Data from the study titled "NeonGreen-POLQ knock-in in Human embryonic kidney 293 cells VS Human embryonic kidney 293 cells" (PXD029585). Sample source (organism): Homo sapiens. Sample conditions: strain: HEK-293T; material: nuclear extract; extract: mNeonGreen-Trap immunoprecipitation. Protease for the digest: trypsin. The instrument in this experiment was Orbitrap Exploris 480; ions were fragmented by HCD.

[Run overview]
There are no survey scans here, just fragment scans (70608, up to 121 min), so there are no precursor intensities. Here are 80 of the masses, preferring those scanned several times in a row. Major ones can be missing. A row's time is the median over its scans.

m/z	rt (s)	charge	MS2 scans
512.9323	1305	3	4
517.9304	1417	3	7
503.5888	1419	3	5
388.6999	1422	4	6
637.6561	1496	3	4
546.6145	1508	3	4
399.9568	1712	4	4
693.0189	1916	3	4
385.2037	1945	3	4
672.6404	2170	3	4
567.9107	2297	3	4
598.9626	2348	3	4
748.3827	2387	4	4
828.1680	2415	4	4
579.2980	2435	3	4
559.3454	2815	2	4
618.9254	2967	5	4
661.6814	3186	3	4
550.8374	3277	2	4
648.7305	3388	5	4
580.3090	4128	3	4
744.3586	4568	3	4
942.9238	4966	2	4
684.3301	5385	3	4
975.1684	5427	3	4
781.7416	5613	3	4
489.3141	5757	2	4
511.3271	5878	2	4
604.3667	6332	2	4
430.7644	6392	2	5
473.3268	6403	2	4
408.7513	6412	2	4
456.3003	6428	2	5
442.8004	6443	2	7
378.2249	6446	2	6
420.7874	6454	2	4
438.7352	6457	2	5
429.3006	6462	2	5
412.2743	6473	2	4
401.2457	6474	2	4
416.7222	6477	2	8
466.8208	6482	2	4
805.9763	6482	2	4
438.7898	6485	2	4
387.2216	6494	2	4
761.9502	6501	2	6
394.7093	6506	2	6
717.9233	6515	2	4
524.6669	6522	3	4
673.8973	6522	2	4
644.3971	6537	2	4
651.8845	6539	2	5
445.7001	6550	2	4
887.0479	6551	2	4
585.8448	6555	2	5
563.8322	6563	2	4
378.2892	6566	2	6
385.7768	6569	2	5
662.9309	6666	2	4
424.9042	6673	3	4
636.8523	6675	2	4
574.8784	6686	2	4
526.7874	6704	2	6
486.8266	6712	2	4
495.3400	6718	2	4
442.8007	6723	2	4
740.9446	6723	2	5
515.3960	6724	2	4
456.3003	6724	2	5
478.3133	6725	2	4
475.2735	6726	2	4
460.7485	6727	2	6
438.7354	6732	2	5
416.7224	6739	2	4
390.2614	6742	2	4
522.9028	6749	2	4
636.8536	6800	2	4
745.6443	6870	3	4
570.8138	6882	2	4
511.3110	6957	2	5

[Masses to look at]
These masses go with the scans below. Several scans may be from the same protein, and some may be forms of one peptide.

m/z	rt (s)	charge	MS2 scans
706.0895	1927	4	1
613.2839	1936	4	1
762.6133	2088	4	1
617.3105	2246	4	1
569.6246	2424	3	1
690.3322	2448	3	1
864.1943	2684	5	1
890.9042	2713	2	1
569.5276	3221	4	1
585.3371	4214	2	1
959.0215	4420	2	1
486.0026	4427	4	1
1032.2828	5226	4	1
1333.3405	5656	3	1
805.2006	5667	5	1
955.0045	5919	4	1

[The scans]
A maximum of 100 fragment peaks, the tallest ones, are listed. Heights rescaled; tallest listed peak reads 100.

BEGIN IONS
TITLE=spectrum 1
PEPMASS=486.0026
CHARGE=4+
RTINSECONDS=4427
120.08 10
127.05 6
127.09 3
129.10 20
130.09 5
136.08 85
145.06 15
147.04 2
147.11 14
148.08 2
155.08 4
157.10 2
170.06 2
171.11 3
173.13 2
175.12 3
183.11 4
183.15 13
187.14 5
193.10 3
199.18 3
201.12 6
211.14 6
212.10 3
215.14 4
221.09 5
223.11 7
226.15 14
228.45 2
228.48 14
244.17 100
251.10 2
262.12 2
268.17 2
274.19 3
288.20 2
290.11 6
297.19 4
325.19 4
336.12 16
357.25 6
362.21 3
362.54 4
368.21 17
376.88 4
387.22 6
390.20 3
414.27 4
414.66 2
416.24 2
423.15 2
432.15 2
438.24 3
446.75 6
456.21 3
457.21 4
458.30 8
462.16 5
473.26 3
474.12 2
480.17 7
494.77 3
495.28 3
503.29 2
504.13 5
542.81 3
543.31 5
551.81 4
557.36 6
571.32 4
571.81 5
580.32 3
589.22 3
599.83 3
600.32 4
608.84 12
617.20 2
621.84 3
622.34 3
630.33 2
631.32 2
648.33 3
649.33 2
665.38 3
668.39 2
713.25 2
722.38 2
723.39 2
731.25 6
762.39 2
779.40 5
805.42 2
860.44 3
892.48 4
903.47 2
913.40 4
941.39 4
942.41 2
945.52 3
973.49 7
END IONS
Fragment ions:
* 147.11 = y1 +K
* 244.17 = y2 +P
* 357.25 = y3 +I
* 458.30 = y4 +T
* 557.36 = y5 +V
* 145.06 = b2 +GS
* 504.13 = b5 +YGD[Cation:Al]
* 731.25 = b8 +LGG
* 941.39 = b10 +PI
* 129.10 = y1-H2O
* 130.09 = y1-NH3
* 226.15 = y2-H2O
* 668.39 = y6-NH3
* 127.05 = b2-H2O
* 290.11 = b3-H2O
* 713.25 = b8-H2O
* 913.40 = a10
* 127.09 = int GP-CO
* 155.08 = int GP
* 171.11 = int LG
* 173.13 = int VT-CO
* 183.11 = int VT-H2O
* 183.15 = int PI-CO
* 187.14 = int IT-CO
* 193.10 = int YG-CO
* 201.12 = int VT
* 211.14 = int PI
* 212.10 = int GGP
* 215.14 = int IT
* 221.09 = int YG
* 223.11 = int SY-CO
* 251.10 = int SY
* 268.17 = int GPI
* 325.19 = int LGGP
* 136.08 = imm Y
Rank 1: GSYGDLGGPIITTQVTIPK with an aluminium ion in place of three protons (+23.958 Da) (unlocalised) (confidence 0.90)
From: Heterogeneous nuclear ribonucleoprotein K (HNRNPK, P61978)

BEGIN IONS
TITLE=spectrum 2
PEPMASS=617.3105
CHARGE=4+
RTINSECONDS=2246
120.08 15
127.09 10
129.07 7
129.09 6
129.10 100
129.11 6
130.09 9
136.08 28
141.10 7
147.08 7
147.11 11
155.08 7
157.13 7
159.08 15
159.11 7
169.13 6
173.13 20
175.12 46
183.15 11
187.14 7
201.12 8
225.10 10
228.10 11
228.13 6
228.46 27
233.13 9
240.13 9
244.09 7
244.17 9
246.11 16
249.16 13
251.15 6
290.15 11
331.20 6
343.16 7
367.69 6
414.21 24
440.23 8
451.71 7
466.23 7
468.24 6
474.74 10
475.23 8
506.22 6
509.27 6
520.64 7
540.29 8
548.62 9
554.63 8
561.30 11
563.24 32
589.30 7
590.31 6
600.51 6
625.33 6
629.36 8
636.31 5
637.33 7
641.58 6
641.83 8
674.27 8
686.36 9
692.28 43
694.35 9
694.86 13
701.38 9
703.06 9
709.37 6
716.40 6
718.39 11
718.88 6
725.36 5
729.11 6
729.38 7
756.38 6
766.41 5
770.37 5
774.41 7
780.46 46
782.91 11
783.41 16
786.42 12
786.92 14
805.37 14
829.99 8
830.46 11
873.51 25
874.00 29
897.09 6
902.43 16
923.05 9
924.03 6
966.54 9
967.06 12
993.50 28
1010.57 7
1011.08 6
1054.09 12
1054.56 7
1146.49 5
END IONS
Fragment ions:
* 175.12 = y1 +R
* 290.15 = y2 +D
* 506.22 = y4 +SE
* 563.24 = y5 +G
* 692.28 = y6 +E
* 805.37 = y7 +L
* 902.43 = y8 +P
* 451.71 = y8²⁺
* 1146.49 = y10 +DE
* 440.23 = b8²⁺
* 540.29 = b10²⁺ +SI
* 718.39 = b13²⁺ +KID
* 782.91 = b14²⁺ +E
* 554.63 = b15³⁺ +P
* 674.27 = y6-H2O
* 367.69 = b6-NH3²⁺
* 474.74 = b9-H2O²⁺
* 475.23 = b9-NH3²⁺
* 709.37 = b13-H2O²⁺
* 774.41 = b14-NH3²⁺
* 129.11 = imm R
Rank 1: QIRHESGASIKIDEPLEGSEDR (confidence 0.99)
From: Heterogeneous nuclear ribonucleoprotein K (HNRNPK, P61978)

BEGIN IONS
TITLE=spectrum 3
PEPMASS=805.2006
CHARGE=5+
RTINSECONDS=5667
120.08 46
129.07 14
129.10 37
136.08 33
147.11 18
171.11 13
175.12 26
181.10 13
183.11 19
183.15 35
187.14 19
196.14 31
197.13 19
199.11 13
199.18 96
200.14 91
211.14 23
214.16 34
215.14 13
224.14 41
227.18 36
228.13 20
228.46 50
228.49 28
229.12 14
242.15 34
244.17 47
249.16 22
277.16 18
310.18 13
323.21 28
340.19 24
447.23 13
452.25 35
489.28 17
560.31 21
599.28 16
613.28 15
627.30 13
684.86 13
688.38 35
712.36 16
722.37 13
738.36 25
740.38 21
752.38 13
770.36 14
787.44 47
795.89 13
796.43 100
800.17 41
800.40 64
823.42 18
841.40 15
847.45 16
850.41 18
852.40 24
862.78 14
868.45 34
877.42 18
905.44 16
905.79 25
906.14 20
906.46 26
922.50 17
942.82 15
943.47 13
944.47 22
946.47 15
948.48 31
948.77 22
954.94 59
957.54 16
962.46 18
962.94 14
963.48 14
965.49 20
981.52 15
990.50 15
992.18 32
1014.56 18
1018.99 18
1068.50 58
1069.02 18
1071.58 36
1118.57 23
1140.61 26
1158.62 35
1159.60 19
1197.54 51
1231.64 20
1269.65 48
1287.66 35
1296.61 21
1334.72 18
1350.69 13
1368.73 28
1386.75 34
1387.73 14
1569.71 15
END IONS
Fragment ions:
* 147.11 = y1 +K
* 310.18 = y2 +Y
* 447.23 = y3 +H
* 738.36 = y5 +YQ
* 852.40 = y6 +N
* 965.49 = y7 +L
* 1068.50 = y8 +C
* 1197.54 = y9 +E
* 599.28 = y9²⁺
* 1296.61 = y10 +V
* 1569.71 = y13 +SDA
* 954.94 = y16²⁺ +PLE
* 227.18 = b2 +II
* 877.42 = b8
* 990.50 = b9 +L
* 1118.57 = b10 +Q
* 1231.64 = b11 +L
* 129.10 = y1-H2O
* 199.18 = a2
* 340.19 = int PLE
* 613.28 = int PLESDA
* 136.08 = imm Y
Rank 1: IIPTLEEGLQLPSPTATSQLPLESDAVECLNYQHYK + an aluminium ion in place of three protons (+23.958 Da) (site open) (confidence 0.40)
From: Heterogeneous nuclear ribonucleoprotein K (HNRNPK, P61978), if the peptide is right

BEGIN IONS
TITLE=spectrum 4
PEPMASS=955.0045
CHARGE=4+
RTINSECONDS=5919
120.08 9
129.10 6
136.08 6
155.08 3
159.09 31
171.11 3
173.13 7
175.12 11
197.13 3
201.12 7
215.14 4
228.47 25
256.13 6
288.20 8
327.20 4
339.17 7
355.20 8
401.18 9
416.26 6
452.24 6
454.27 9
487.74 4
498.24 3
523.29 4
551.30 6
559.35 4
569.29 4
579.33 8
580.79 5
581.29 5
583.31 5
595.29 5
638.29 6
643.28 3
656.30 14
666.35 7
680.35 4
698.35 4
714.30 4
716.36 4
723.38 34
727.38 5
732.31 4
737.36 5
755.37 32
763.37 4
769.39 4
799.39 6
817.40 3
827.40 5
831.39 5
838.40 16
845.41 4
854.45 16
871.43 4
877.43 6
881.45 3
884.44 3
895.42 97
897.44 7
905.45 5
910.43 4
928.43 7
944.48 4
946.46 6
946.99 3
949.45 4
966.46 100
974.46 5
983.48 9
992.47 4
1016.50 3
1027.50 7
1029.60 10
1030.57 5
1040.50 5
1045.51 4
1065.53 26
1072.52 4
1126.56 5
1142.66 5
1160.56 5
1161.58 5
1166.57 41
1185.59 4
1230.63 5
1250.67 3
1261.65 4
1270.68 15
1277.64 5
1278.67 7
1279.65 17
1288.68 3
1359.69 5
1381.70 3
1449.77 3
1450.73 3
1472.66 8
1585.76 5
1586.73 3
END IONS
Fragment ions:
* 559.35 = y5
* 1288.68 = y12
* 1270.68 = y24²⁺
* 905.45 = b8
* 992.47 = b9 +S
* 1277.64 = b12 +VSV
* 129.10 = y1-H2O
* 1261.65 = y24-H2O²⁺
* 974.46 = b9-H2O
* 487.74 = b9-H2O²⁺
* 1160.56 = b11-H2O
* 580.79 = b11-H2O²⁺
* 581.29 = b11-NH3²⁺
* 136.08 = imm Y
Rank 1: ALRTDYNASVSVPDSSGPERILSISADIETIGEILK (confidence 0.60)
From: Heterogeneous nuclear ribonucleoprotein K (HNRNPK, P61978), if the peptide is right

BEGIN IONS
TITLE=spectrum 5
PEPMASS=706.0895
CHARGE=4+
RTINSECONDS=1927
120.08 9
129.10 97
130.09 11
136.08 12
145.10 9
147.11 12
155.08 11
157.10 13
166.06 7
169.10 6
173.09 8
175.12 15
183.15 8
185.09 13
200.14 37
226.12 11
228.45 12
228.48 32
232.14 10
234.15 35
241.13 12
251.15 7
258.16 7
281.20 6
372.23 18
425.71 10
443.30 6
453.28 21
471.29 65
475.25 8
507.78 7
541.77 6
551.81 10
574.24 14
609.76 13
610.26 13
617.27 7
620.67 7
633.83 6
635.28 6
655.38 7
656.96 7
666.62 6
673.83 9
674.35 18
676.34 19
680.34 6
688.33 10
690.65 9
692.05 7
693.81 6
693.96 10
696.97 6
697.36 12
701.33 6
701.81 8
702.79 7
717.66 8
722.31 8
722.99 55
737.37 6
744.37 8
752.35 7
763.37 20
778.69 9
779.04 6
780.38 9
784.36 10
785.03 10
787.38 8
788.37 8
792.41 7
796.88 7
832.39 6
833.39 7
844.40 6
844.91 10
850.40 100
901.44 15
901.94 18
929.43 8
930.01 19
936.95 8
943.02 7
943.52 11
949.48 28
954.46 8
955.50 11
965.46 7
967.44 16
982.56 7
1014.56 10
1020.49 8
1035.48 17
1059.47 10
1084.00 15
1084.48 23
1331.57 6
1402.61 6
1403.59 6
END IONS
Fragment ions:
* 147.11 = y1 +K
* 234.15 = y2 +S
* 169.10 = y4³⁺ +RD
* 676.34 = y6 +GN
* 226.12 = y6³⁺
* 763.37 = y7 +S
* 850.40 = y8 +S
* 425.71 = y8²⁺
* 949.48 = y9 +V
* 475.25 = y9²⁺
* 1020.49 = y10 +A
* 929.43 = y17²⁺
* 1035.48 = y19²⁺ +PD
* 690.65 = y19³⁺
* 1084.00 = y20²⁺ +P
* 722.99 = y20³⁺
* 784.36 = y22³⁺ +PS
* 688.33 = y26⁴⁺
* 173.09 = b2 +AT
* 372.23 = b4 +AK
* 471.29 = b5 +V
* 655.38 = b7 +PS
* 744.37 = b14²⁺
* 844.40 = b16²⁺ +AE
* 901.44 = b17²⁺ +N
* 936.95 = b18²⁺ +A
* 129.10 = y1-H2O
* 130.09 = y1-NH3
* 832.39 = y8-H2O
* 833.39 = y8-NH3
* 787.38 = y15-H2O²⁺
* 155.08 = b2-H2O
* 453.28 = b5-H2O
* 145.10 = a2
* 443.30 = a5
* 157.10 = int PS-CO
* 185.09 = int PS
* 200.14 = int AK
* 901.94 = b17²⁺ iso1
Rank 1: ATAKVPSPPDEHQEAENAVSSGNRDSK (confidence 0.99)
From: Nucleolar and spindle-associated protein 1 (NUSAP1, Q9BXS6)

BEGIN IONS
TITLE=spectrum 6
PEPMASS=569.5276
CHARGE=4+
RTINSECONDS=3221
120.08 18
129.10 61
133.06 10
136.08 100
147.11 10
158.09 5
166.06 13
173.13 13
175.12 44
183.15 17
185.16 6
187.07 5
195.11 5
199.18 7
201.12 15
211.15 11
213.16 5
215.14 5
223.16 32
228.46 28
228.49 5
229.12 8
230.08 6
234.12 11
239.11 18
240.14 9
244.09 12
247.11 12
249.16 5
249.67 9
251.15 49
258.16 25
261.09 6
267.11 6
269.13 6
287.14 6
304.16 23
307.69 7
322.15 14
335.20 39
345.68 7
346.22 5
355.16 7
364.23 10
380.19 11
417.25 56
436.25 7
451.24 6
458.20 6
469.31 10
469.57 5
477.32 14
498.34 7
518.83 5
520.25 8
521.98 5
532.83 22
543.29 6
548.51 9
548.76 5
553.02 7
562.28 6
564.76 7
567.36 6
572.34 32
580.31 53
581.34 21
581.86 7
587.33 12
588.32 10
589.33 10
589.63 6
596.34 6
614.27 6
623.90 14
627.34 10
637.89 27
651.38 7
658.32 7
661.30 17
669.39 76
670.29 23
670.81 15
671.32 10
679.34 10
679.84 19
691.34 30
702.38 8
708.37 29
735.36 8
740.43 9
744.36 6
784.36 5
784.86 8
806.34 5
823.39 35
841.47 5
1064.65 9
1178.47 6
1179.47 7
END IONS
Fragment ions:
* 175.12 = y1 +R
* 304.16 = y2 +E
* 417.25 = y3 +I
* 580.31 = y4 +Y
* 708.37 = y5 +Q
* 823.39 = y6 +D
* 251.15 = b2 +LH
* 380.19 = b3 +E
* 451.24 = b4 +A
* 735.36 = b6 +HF
* 562.28 = b9²⁺ +KEM
* 784.36 = b13²⁺
* 158.09 = y1-NH3
* 287.14 = y2-NH3
* 691.34 = y5-NH3
* 345.68 = y5-H2O²⁺
* 661.30 = b11-H2O²⁺
* 223.16 = a2
* 120.08 = imm F
* 136.08 = imm Y
* 784.86 = b13²⁺ iso1
Rank 1: LHEAHFKEMESIDQYIER (confidence 0.99)
From: Nucleolar and spindle-associated protein 1 (NUSAP1, Q9BXS6)
Apparently also in the isolation window: KQLVKPEQLPIYTAPPLQSK (4+), giving y1 147.11, b4 469.31, y5 572.34, y6 669.39, y7 740.43, y8 841.47, b9 1064.65

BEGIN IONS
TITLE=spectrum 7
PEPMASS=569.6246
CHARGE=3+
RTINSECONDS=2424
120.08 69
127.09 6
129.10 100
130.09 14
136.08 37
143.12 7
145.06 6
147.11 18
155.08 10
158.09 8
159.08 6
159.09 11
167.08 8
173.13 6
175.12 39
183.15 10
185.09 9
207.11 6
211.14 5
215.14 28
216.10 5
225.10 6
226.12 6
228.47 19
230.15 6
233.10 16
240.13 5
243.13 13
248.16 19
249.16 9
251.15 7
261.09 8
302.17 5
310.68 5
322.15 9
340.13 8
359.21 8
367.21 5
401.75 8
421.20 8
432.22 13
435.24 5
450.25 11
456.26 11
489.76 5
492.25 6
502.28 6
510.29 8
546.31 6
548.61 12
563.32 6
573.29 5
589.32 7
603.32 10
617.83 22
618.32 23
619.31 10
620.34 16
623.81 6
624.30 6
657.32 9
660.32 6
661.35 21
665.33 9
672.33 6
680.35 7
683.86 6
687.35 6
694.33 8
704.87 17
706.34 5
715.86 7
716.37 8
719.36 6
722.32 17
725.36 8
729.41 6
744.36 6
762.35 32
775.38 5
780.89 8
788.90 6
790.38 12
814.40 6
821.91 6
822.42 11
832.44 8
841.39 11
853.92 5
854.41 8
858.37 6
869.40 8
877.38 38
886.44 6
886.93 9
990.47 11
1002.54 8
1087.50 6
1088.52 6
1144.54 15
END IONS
Fragment ions:
* 175.12 = y1 +R
* 432.22 = y3 +QE
* 762.35 = y6 +GSW
* 877.38 = y7 +D
* 990.47 = y8 +L
* 1087.50 = y9 +P
* 1144.54 = y10 +G
* 450.25 = b4
* 620.34 = b6 +LG
* 310.68 = b6²⁺
* 359.21 = b7²⁺ +P
* 1002.54 = b10 +LDG
* 158.09 = y1-NH3
* 546.31 = b5-NH3
* 603.32 = b6-NH3
* 302.17 = b6-NH3²⁺
* 322.15 = int PSH
* 492.25 = int PSHLG
* 159.09 = imm W
Rank 1: KPSHLGPLDGSWQER (confidence 0.99)
From: tRNA (uracil-5-)-methyltransferase homolog B (TRMT2B, Q96GJ1)

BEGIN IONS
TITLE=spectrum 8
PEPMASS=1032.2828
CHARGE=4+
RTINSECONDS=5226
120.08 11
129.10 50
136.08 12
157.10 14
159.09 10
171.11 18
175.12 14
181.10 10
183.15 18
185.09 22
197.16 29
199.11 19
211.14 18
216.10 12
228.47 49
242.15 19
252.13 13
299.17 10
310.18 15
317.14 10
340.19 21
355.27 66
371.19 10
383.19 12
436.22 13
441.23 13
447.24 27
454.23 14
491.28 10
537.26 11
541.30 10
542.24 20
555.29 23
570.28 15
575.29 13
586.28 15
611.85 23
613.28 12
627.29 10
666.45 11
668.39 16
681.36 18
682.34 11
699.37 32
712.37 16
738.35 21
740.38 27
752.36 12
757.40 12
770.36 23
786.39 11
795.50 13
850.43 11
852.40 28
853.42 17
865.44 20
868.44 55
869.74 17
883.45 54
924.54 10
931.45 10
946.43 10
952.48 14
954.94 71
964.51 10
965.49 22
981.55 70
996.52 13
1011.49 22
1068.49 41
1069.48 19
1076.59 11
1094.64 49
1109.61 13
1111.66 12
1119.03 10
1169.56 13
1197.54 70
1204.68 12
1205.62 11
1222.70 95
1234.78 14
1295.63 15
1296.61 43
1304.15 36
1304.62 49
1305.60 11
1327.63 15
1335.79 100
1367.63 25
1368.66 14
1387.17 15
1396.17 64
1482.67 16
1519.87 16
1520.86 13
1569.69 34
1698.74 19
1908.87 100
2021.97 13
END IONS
Fragment ions:
* 310.18 = y2 +YK
* 447.24 = y3 +H
* 575.29 = y4 +Q
* 738.35 = y5 +Y
* 852.40 = y6 +N
* 965.49 = y7 +L
* 1068.49 = y8 +C
* 1197.54 = y9 +E
* 1296.61 = y10 +V
* 1367.63 = y11 +A
* 1482.67 = y12 +D
* 1569.69 = y13 +S
* 1698.74 = y14 +E
* 1908.87 = y16 +PL
* 954.94 = y16²⁺
* 2021.97 = y17 +L
* 1011.49 = y17²⁺
* 1119.03 = y19²⁺ +SQ
* 1169.56 = y20²⁺ +T
* 869.74 = y23³⁺ +PTA
* 1396.17 = y25²⁺ +PS
* 1295.63 = y35³⁺
* 355.27 = b3 +KII
* 666.45 = b6 +PTL
* 795.50 = b7 +E
* 924.54 = b8 +E
* 981.55 = b9 +G
* 491.28 = b9²⁺
* 1094.64 = b10 +L
* 1222.70 = b11 +Q
* 611.85 = b11²⁺
* 1335.79 = b12 +L
* 668.39 = b12²⁺
* 1519.87 = b14 +PS
* 1109.61 = b21²⁺
* 129.10 = y1-H2O
* 946.43 = y16-NH3²⁺
* 1387.17 = y25-H2O²⁺
* 1204.68 = b11-H2O
* 157.10 = int PS-CO
* 171.11 = int GL
* 181.10 = int PT-H2O
* 183.15 = int IP-CO
* 185.09 = int PS
* 199.11 = int PT
* 211.14 = int IP
* 216.10 = int SQ
* 242.15 = int LQ
* 299.17 = int GLQ
* 317.14 = int TSQ
* 340.19 = int PLE
* 371.19 = int PTAT
* 383.19 = int PSPT
* 441.23 = int PTLE
* 454.23 = int PSPTA
* 542.24 = int PLESD
* 570.28 = int PTLEE
* 586.28 = int PTATSQ
* 613.28 = int PLESDA
* 627.29 = int PTLEEG
* 136.08 = imm Y
Rank 1: KIIPTLEEGLQLPSPTATSQLPLESDAVECLNYQHYK (confidence 0.99)
From: Heterogeneous nuclear ribonucleoprotein K (HNRNPK, P61978)

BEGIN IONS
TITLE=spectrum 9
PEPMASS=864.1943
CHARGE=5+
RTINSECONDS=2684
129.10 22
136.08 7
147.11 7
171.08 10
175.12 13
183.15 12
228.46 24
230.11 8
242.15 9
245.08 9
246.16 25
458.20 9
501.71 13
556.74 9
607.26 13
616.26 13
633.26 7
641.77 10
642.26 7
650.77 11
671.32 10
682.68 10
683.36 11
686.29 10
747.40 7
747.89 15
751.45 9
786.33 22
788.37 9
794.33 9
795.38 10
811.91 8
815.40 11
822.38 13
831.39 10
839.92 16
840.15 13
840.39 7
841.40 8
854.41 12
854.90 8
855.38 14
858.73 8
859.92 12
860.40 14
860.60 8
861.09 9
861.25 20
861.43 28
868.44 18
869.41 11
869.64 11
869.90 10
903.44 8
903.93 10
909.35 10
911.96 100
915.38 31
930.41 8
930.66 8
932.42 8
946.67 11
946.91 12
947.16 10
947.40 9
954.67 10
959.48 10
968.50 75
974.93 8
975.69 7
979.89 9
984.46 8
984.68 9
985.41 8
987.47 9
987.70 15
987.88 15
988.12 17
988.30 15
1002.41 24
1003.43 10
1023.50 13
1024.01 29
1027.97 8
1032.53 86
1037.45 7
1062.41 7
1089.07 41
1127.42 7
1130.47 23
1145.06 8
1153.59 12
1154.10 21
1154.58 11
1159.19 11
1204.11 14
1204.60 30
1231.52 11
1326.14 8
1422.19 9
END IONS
Fragment ions:
* 147.11 = y1 +K
* 751.45 = y7
* 747.40 = y13²⁺
* 868.44 = y15²⁺ +NQ
* 911.96 = y16²⁺ +S
* 968.50 = y17²⁺ +I
* 1032.53 = y18²⁺ +Q
* 1089.07 = y19²⁺ +I
* 1153.59 = y20²⁺ +E
* 1204.11 = y21²⁺ +T
* 1326.14 = y23²⁺ +DE
* 671.32 = b6
* 786.33 = b7 +D
* 915.38 = b8 +E
* 458.20 = b8²⁺
* 1002.41 = b9 +S
* 501.71 = b9²⁺
* 1130.47 = b10 +Q
* 1231.52 = b11 +T
* 616.26 = b11²⁺
* 129.10 = y1-H2O
* 859.92 = y15-NH3²⁺
* 903.44 = y16-NH3²⁺
* 959.48 = y17-H2O²⁺
* 1024.01 = y18-NH3²⁺
* 1145.06 = y20-NH3²⁺
* 556.74 = b10-H2O²⁺
* 607.26 = b11-H2O²⁺
* 650.77 = b12-H2O²⁺
* 686.29 = b13-H2O²⁺
* 1062.41 = b20-NH3²⁺
* 860.60 = prec-H2O⁵⁺
* 230.11 = int QT
* 242.15 = int IQ
* 245.08 = int DE
* 1154.10 = y20²⁺ iso1
Rank 1: KGNENQDESQTSASSCDETEIQISNQEEAERQPLGHVTK (confidence 0.90)
From: Nucleolar and spindle-associated protein 1 (NUSAP1, Q9BXS6)

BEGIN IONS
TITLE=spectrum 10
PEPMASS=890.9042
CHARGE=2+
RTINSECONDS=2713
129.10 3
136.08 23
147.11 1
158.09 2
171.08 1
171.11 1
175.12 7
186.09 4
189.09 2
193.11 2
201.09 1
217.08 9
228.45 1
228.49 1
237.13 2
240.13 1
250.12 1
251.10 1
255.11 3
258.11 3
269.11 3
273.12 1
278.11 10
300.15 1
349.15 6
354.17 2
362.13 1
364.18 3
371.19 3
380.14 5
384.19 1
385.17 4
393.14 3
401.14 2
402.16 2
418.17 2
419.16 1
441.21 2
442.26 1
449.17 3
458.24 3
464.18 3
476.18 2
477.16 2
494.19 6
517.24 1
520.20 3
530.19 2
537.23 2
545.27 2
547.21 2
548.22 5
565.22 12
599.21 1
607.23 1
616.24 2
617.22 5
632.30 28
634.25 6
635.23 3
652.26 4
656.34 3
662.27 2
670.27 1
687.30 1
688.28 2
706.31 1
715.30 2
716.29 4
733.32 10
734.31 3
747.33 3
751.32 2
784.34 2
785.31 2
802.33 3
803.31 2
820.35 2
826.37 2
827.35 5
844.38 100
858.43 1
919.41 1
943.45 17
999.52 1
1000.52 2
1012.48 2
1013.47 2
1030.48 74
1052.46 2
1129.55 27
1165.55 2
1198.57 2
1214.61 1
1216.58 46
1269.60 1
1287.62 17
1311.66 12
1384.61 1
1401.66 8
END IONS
Fragment ions:
* 175.12 = y1 +R
* 458.24 = y4 +GPE
* 545.27 = y5 +S
* 632.30 = y6 +S
* 747.33 = y7 +D
* 844.38 = y8 +P
* 943.45 = y9 +V
* 1030.48 = y10 +S
* 1129.55 = y11 +V
* 1216.58 = y12 +S
* 1287.62 = y13 +A
* 1401.66 = y14 +N
* 217.08 = b2 +TD
* 380.14 = b3 +Y
* 494.19 = b4 +N
* 565.22 = b5 +A
* 652.26 = b6 +S
* 751.32 = b7 +V
* 158.09 = y1-NH3
* 384.19 = y3-NH3
* 441.21 = y4-NH3
* 826.37 = y8-H2O
* 827.35 = y8-NH3
* 1012.48 = y10-H2O
* 1198.57 = y12-H2O
* 1269.60 = y13-H2O
* 362.13 = b3-H2O
* 476.18 = b4-H2O
* 477.16 = b4-NH3
* 547.21 = b5-H2O
* 634.25 = b6-H2O
* 635.23 = b6-NH3
* 733.32 = b7-H2O
* 734.31 = b7-NH3
* 820.35 = b8-H2O
* 919.41 = b9-H2O
* 189.09 = a2
* 537.23 = a5
* 186.09 = int NA
* 250.12 = int YN-CO
* 255.11 = int NAS-H2O
* 273.12 = int NAS
* 278.11 = int YN
* 349.15 = int YNA
* 393.14 = int DYN
* 464.18 = int DYNA
* 136.08 = imm Y
Rank 1: TDYNASVSVPDSSGPER (confidence 0.99)
From: Heterogeneous nuclear ribonucleoprotein K (HNRNPK, P61978)
Apparently also in the isolation window: LGEAVPSGDTQESLHIK (2+), giving y1 147.11, b2 171.11, b3 300.15, b4 371.19, y11 1214.61, y12 1311.66

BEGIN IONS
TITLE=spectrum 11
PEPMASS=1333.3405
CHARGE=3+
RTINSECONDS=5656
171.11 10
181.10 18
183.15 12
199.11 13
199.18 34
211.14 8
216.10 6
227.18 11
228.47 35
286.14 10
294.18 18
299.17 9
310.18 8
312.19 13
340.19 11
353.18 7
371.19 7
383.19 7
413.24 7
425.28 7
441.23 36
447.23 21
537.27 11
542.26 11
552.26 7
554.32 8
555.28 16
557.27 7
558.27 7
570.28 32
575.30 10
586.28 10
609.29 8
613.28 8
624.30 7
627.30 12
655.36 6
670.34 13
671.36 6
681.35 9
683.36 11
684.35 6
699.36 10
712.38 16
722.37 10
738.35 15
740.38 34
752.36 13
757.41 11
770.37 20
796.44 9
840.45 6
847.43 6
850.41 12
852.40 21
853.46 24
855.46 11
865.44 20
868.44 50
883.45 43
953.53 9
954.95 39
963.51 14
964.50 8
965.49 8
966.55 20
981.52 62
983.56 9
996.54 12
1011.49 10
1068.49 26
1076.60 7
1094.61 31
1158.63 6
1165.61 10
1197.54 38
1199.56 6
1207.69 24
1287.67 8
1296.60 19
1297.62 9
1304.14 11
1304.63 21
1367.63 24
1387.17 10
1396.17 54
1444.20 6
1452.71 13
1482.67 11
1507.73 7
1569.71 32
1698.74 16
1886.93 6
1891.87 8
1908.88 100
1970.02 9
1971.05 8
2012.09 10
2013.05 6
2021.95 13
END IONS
Relative to scan 8, this peptide measures about 128.10 Da lighter. Shared peaks include scan 8's y12, y13, y14, y16, y16²⁺, y17, y17²⁺ and y25²⁺. Shifted by that mass: scan 8's b8 to 796.44 (b7 here), b9 to 853.46 (b8 here), b10 to 966.55 (b9 here), b11 to 1094.61 (b10 here), b12 to 1207.69 (b11 here).
Fragment ions:
* 310.18 = y2 +YK
* 447.23 = y3 +H
* 575.30 = y4 +Q
* 738.35 = y5 +Y
* 852.40 = y6 +N
* 965.49 = y7 +L
* 1068.49 = y8 +C
* 1197.54 = y9 +E
* 1296.60 = y10 +V
* 1367.63 = y11 +A
* 1482.67 = y12 +D
* 1569.71 = y13 +S
* 1698.74 = y14 +E
* 1908.88 = y16 +PL
* 954.95 = y16²⁺
* 2021.95 = y17 +L
* 1011.49 = y17²⁺
* 1304.14 = y23²⁺
* 1396.17 = y25²⁺ +PS
* 1452.71 = y26²⁺ +L
* 227.18 = b2 +II
* 425.28 = b4 +PT
* 796.44 = b7 +LEE
* 853.46 = b8 +G
* 966.55 = b9 +L
* 1094.61 = b10 +Q
* 1207.69 = b11 +L
* 558.27 = y4-NH3
* 1891.87 = y16-NH3
* 1387.17 = y25-H2O²⁺
* 1444.20 = y26-NH3²⁺
* 1507.73 = y27-H2O²⁺
* 1076.60 = b10-H2O
* 199.18 = a2
* 171.11 = int GL
* 181.10 = int PT-H2O
* 183.15 = int IP-CO
* 199.11 = int PT
* 211.14 = int IP
* 216.10 = int SQ
* 286.14 = int SPT
* 294.18 = int IPT-H2O
* 299.17 = int GLQ
* 312.19 = int IPT
* 340.19 = int PLE
* 371.19 = int PTAT
* 383.19 = int PSPT
* 441.23 = int PTLE
* 555.28 = int PSPTAT
* 570.28 = int PTLEE
* 586.28 = int PTATSQ
* 613.28 = int PLESDA
* 627.30 = int PTLEEG
* 1304.63 = y23²⁺ iso1
Rank 1: IIPTLEEGLQLPSPTATSQLPLESDAVECLNYQHYK (confidence 0.99)
From: Heterogeneous nuclear ribonucleoprotein K (HNRNPK, P61978)

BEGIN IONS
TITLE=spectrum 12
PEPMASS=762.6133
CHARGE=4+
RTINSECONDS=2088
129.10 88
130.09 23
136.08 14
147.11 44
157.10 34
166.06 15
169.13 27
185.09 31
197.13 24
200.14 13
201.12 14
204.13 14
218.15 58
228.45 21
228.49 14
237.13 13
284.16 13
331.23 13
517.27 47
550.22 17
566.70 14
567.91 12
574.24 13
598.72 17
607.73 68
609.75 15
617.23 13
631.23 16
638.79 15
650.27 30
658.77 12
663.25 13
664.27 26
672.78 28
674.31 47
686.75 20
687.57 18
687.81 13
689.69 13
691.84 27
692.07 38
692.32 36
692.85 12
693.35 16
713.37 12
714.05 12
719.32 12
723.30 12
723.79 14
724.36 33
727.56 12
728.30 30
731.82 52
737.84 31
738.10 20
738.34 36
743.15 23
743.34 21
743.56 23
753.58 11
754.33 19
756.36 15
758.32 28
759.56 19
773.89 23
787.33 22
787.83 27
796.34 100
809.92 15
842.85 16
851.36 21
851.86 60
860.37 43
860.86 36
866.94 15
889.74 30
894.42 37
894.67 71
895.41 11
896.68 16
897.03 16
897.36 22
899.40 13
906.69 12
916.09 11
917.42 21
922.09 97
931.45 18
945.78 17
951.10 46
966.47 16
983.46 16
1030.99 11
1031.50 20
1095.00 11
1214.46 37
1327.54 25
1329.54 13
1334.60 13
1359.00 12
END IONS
Fragment ions:
* 147.11 = y1 +K
* 204.13 = y2 +G
* 517.27 = y5 +PSE
* 724.36 = y14²⁺
* 773.89 = y15²⁺ +V
* 966.47 = y19²⁺
* 1030.99 = y20²⁺ +E
* 889.74 = y25³⁺
* 922.09 = y26³⁺ +P
* 951.10 = y27³⁺ +S
* 983.46 = y28³⁺ +P
* 737.84 = y28⁴⁺
* 197.13 = b2 +VP
* 284.16 = b3 +S
* 129.10 = y1-H2O
* 130.09 = y1-NH3
* 650.27 = b12-NH3²⁺
* 169.13 = a2
* 738.10 = y28⁴⁺ iso1
* 738.34 = y28⁴⁺ iso2
* 1031.50 = y20²⁺ iso1
Rank 1: VPSPPDEHQEAENAVSSGNRDSKVPSEGK (confidence 0.90)
From: Nucleolar and spindle-associated protein 1 (NUSAP1, Q9BXS6)

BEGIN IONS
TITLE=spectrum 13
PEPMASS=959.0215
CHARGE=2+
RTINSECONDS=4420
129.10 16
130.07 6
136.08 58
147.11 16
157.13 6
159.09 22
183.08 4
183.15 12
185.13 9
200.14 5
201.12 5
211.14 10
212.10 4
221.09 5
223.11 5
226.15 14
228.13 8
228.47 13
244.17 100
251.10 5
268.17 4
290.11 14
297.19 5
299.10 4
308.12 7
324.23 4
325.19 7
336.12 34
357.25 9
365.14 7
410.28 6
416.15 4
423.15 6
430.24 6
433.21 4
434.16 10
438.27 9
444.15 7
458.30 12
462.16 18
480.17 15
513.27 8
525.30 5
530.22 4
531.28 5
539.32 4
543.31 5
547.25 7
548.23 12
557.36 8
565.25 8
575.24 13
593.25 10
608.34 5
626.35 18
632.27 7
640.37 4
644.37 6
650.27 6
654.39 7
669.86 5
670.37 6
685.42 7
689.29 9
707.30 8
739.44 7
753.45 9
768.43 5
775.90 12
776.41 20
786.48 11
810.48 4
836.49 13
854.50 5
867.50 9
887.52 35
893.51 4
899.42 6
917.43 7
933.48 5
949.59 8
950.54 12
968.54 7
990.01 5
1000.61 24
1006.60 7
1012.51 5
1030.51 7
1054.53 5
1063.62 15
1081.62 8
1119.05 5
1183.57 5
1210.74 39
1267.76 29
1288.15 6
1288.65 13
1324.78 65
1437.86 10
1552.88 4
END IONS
Compared with scan 1, the neutral mass is about 23.95 Da lighter. Shared peaks include scan 1's y1, y2, y3, y4 and y5. Shifted by that mass: scan 1's b5 to 480.17, b8 to 707.30, b10 to 917.43.
Fragment ions:
* 147.11 = y1 +K
* 244.17 = y2 +P
* 357.25 = y3 +I
* 458.30 = y4 +T
* 557.36 = y5 +V
* 685.42 = y6 +Q
* 786.48 = y7 +T
* 887.52 = y8 +T
* 1000.61 = y9 +I
* 1210.74 = y11 +PI
* 1267.76 = y12 +G
* 1324.78 = y13 +G
* 1437.86 = y14 +L
* 1552.88 = y15 +D
* 308.12 = b3 +GSY
* 365.14 = b4 +G
* 480.17 = b5 +D
* 593.25 = b6 +L
* 650.27 = b7 +G
* 707.30 = b8 +G
* 917.43 = b10 +PI
* 1030.51 = b11 +I
* 129.10 = y1-H2O
* 226.15 = y2-H2O
* 654.39 = y13-NH3²⁺
* 768.43 = y15-NH3²⁺
* 290.11 = b3-H2O
* 462.16 = b5-H2O
* 575.24 = b6-H2O
* 632.27 = b7-H2O
* 689.29 = b8-H2O
* 899.42 = b10-H2O
* 1012.51 = b11-H2O
* 183.15 = int PI-CO
* 200.14 = int QV-CO
* 201.12 = int VT
* 211.14 = int PI
* 212.10 = int GGP
* 221.09 = int YG
* 223.11 = int SY-CO
* 228.13 = int QV
* 251.10 = int SY
* 268.17 = int GPI
* 324.23 = int PII
* 325.19 = int LGGP
* 336.12 = int YGD
* 423.15 = int SYGD
* 136.08 = imm Y
Rank 1: GSYGDLGGPIITTQVTIPK (confidence 0.99)
From: Heterogeneous nuclear ribonucleoprotein K (HNRNPK, P61978)

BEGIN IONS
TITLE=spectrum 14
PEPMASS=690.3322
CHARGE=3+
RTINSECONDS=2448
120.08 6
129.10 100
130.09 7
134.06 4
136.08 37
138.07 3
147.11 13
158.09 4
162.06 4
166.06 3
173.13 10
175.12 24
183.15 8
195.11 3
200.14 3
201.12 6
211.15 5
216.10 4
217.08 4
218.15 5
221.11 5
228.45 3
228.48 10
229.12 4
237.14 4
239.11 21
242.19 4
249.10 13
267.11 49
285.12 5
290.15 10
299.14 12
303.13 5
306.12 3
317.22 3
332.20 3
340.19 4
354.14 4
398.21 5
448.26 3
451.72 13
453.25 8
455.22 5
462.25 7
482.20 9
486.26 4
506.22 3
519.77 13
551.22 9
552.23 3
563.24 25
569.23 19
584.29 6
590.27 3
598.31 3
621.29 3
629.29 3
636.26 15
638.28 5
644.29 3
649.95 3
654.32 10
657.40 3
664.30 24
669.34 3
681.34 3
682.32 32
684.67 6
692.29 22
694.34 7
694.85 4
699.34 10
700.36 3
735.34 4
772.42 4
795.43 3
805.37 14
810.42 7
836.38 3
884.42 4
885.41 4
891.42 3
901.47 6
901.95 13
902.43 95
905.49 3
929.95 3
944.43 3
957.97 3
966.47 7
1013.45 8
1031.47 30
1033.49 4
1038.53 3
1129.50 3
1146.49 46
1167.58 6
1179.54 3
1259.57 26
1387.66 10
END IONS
Compared with scan 2, this peptide measures about 397.24 Da lighter. The peaks in common include that scan's y2, y4, y5, y6, y7, y8, y8²⁺ and y10. Moved by the same mass, divided by the ion's charge: that scan's b13²⁺ to 519.77 (b10²⁺ here), b14²⁺ to 584.29 (b11²⁺ here).
Fragment ions:
* 175.12 = y1 +R
* 290.15 = y2 +D
* 506.22 = y4 +SE
* 563.24 = y5 +G
* 692.29 = y6 +E
* 805.37 = y7 +L
* 902.43 = y8 +P
* 451.72 = y8²⁺
* 1031.47 = y9 +E
* 1146.49 = y10 +D
* 1259.57 = y11 +I
* 1387.66 = y12 +K
* 694.34 = y12²⁺
* 901.95 = y17²⁺
* 966.47 = y18²⁺ +E
* 267.11 = b2 +HE
* 354.14 = b3 +S
* 482.20 = b5 +GA
* 569.23 = b6 +S
* 285.12 = b6²⁺
* 682.32 = b7 +I
* 810.42 = b8 +K
* 462.25 = b9²⁺ +I
* 1038.53 = b10 +D
* 519.77 = b10²⁺
* 1167.58 = b11 +E
* 584.29 = b11²⁺
* 158.09 = y1-NH3
* 884.42 = y8-H2O
* 1013.45 = y9-H2O
* 621.29 = y11-H2O²⁺
* 249.10 = b2-H2O
* 551.22 = b6-H2O
* 664.30 = b7-H2O
* 905.49 = b9-H2O
* 453.25 = b9-H2O²⁺
* 239.11 = a2
* 654.32 = a7
* 173.13 = int SI-CO
* 183.15 = int PL-CO
* 201.12 = int SI
* 211.15 = int PL
* 216.10 = int SGA
* 217.08 = int ES
* 229.12 = int ID
* 242.19 = int IK
* 303.13 = int SGAS
* 486.26 = int KIDE
Rank 1: HESGASIKIDEPLEGSEDR (confidence 0.99)
From: Heterogeneous nuclear ribonucleoprotein K (HNRNPK, P61978)

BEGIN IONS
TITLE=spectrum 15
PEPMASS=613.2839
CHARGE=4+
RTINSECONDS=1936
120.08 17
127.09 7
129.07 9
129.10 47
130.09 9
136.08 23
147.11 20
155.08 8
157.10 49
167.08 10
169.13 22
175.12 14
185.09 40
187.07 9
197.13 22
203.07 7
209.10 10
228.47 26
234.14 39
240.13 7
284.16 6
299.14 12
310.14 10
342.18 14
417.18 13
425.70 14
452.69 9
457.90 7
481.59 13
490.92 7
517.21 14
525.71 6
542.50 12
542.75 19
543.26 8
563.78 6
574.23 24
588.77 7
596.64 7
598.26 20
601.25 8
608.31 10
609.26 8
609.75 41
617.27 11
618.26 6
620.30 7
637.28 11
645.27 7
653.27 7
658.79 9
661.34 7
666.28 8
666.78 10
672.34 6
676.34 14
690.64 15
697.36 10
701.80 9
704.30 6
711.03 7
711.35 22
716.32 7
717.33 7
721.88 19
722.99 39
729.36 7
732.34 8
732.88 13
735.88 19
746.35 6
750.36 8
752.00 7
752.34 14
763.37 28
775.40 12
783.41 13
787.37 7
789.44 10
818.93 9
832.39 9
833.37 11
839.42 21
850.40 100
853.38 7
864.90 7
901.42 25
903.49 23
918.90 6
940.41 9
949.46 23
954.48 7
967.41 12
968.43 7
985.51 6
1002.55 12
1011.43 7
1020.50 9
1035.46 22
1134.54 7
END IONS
Against scan 5, the neutral mass is about 371.22 Da lighter. The peaks in common include that scan's y7, y8, y8²⁺, y9, y10, y19²⁺, y19³⁺ and y20³⁺. Shifted by that mass, divided by the ion's charge: scan 5's b7 to 284.16 (b3 here), b16²⁺ to 658.79 (b12²⁺ here).
Fragment ions:
* 147.11 = y1 +K
* 234.14 = y2 +S
* 676.34 = y6
* 763.37 = y7 +S
* 850.40 = y8 +S
* 425.70 = y8²⁺
* 949.46 = y9 +V
* 1020.50 = y10 +A
* 732.34 = y14²⁺
* 864.90 = y16²⁺ +HQ
* 1035.46 = y19²⁺ +PDE
* 690.64 = y19³⁺
* 722.99 = y20³⁺ +P
* 542.50 = y20⁴⁺
* 752.00 = y21³⁺ +S
* 197.13 = b2 +VP
* 284.16 = b3 +S
* 658.79 = b12²⁺
* 129.10 = y1-H2O
* 130.09 = y1-NH3
* 746.35 = y7-NH3
* 832.39 = y8-H2O
* 833.37 = y8-NH3
* 787.37 = y15-H2O²⁺
* 169.13 = a2
* 310.14 = int PPD
* 704.30 = int PPDEHQ
* 542.75 = y20⁴⁺ iso1
* 752.34 = y21³⁺ iso1
Rank 1: VPSPPDEHQEAENAVSSGNRDSK (confidence 0.99)
From: Nucleolar and spindle-associated protein 1 (NUSAP1, Q9BXS6)

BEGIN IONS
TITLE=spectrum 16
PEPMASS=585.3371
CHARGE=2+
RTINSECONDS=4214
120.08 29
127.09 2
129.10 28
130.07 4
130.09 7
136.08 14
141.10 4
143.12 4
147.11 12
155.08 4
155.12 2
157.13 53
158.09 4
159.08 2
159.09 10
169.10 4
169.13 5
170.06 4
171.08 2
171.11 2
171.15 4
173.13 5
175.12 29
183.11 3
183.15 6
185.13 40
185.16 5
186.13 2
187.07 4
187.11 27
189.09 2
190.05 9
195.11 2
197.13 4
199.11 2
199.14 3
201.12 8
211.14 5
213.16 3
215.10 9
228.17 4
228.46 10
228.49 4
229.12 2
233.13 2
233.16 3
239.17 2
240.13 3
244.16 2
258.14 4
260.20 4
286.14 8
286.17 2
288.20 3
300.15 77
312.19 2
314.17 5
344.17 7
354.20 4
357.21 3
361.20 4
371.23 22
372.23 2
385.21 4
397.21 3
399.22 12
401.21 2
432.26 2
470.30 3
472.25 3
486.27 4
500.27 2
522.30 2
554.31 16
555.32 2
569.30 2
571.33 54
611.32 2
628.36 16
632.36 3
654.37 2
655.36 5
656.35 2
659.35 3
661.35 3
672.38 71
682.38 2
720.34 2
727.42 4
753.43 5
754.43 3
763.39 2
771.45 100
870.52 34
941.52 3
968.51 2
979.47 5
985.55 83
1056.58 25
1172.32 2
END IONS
Fragment ions:
* 175.12 = y1 +R
* 361.20 = y2 +W
* 571.33 = y4 +PL
* 672.38 = y5 +T
* 771.45 = y6 +V
* 870.52 = y7 +V
* 985.55 = y8 +D
* 1056.58 = y9 +A
* 185.13 = b2 +LA
* 300.15 = b3 +D
* 399.22 = b4 +V
* 158.09 = y1-NH3
* 344.17 = y2-NH3
* 554.31 = y4-NH3
* 654.37 = y5-H2O
* 655.36 = y5-NH3
* 753.43 = y6-H2O
* 754.43 = y6-NH3
* 968.51 = y8-NH3
* 157.13 = a2
* 371.23 = a4
* 159.08 = int AD-CO
* 171.11 = int TP-CO
* 171.15 = int VV-CO
* 173.13 = int VT-CO
* 183.11 = int VT-H2O
* 183.15 = int PL-CO
* 187.07 = int AD
* 187.11 = int DV-CO
* 199.11 = int TP
* 199.14 = int VV
* 201.12 = int VT
* 211.14 = int PL
* 215.10 = int DV
* 286.14 = int ADV
* 312.19 = int TPL
* 314.17 = int DVV
* 385.21 = int ADVV
* 159.09 = imm W
Rank 1: LADVVTPLWR (confidence 0.99)
From: tRNA (uracil-5-)-methyltransferase homolog B (TRMT2B, Q96GJ1)

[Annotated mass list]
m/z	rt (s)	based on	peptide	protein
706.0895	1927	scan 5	ATAKVPSPPDEHQEAENAVSSGNRDSK	NUSAP1
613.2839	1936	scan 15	VPSPPDEHQEAENAVSSGNRDSK	NUSAP1
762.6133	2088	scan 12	VPSPPDEHQEAENAVSSGNRDSKVPSEGK	NUSAP1
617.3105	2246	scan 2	QIRHESGASIKIDEPLEGSEDR	HNRNPK
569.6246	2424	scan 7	KPSHLGPLDGSWQER	TRMT2B
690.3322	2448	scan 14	HESGASIKIDEPLEGSEDR	HNRNPK
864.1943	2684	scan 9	KGNENQDESQTSASSCDETEIQISNQEEAERQPLGHVTK	NUSAP1
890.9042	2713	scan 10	TDYNASVSVPDSSGPER	HNRNPK
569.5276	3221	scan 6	LHEAHFKEMESIDQYIER	NUSAP1
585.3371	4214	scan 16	LADVVTPLWR	TRMT2B
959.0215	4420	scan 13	GSYGDLGGPIITTQVTIPK	HNRNPK
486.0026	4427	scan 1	GSYGDLGGPIITTQVTIPK + an aluminium ion in place of three protons (+23.958 Da) (site open)	HNRNPK
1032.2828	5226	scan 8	KIIPTLEEGLQLPSPTATSQLPLESDAVECLNYQHYK	HNRNPK
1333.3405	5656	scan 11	IIPTLEEGLQLPSPTATSQLPLESDAVECLNYQHYK	HNRNPK
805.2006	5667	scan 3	IIPTLEEGLQLPSPTATSQLPLESDAVECLNYQHYK and an aluminium ion in place of three protons (+23.958 Da), position not fixed by the fragments (only a guess)	HNRNPK, if the peptide is right
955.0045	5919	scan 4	ALRTDYNASVSVPDSSGPERILSISADIETIGEILK (uncertain)	HNRNPK, if the peptide is right

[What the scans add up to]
- Scans 1, 2, 8, 10, 11, 13 and 14: 6 peptides of Heterogeneous nuclear ribonucleoprotein K (HNRNPK, P61978). These scans cover residues 70-86, 103-139, 378-396 and 412-433 of its 463 residues. Scans 3 and 4 may belong here too.
- Scans 5, 6, 9, 12 and 15: 5 peptides of Nucleolar and spindle-associated protein 1 (NUSAP1, Q9BXS6). These scans cover residues 49-87, 129-161 and 188-205 of its 441 residues.
- Scans 7 and 16: 2 peptides of tRNA (uracil-5-)-methyltransferase homolog B (TRMT2B, Q96GJ1). These scans cover residues 69-93 of its 504 residues.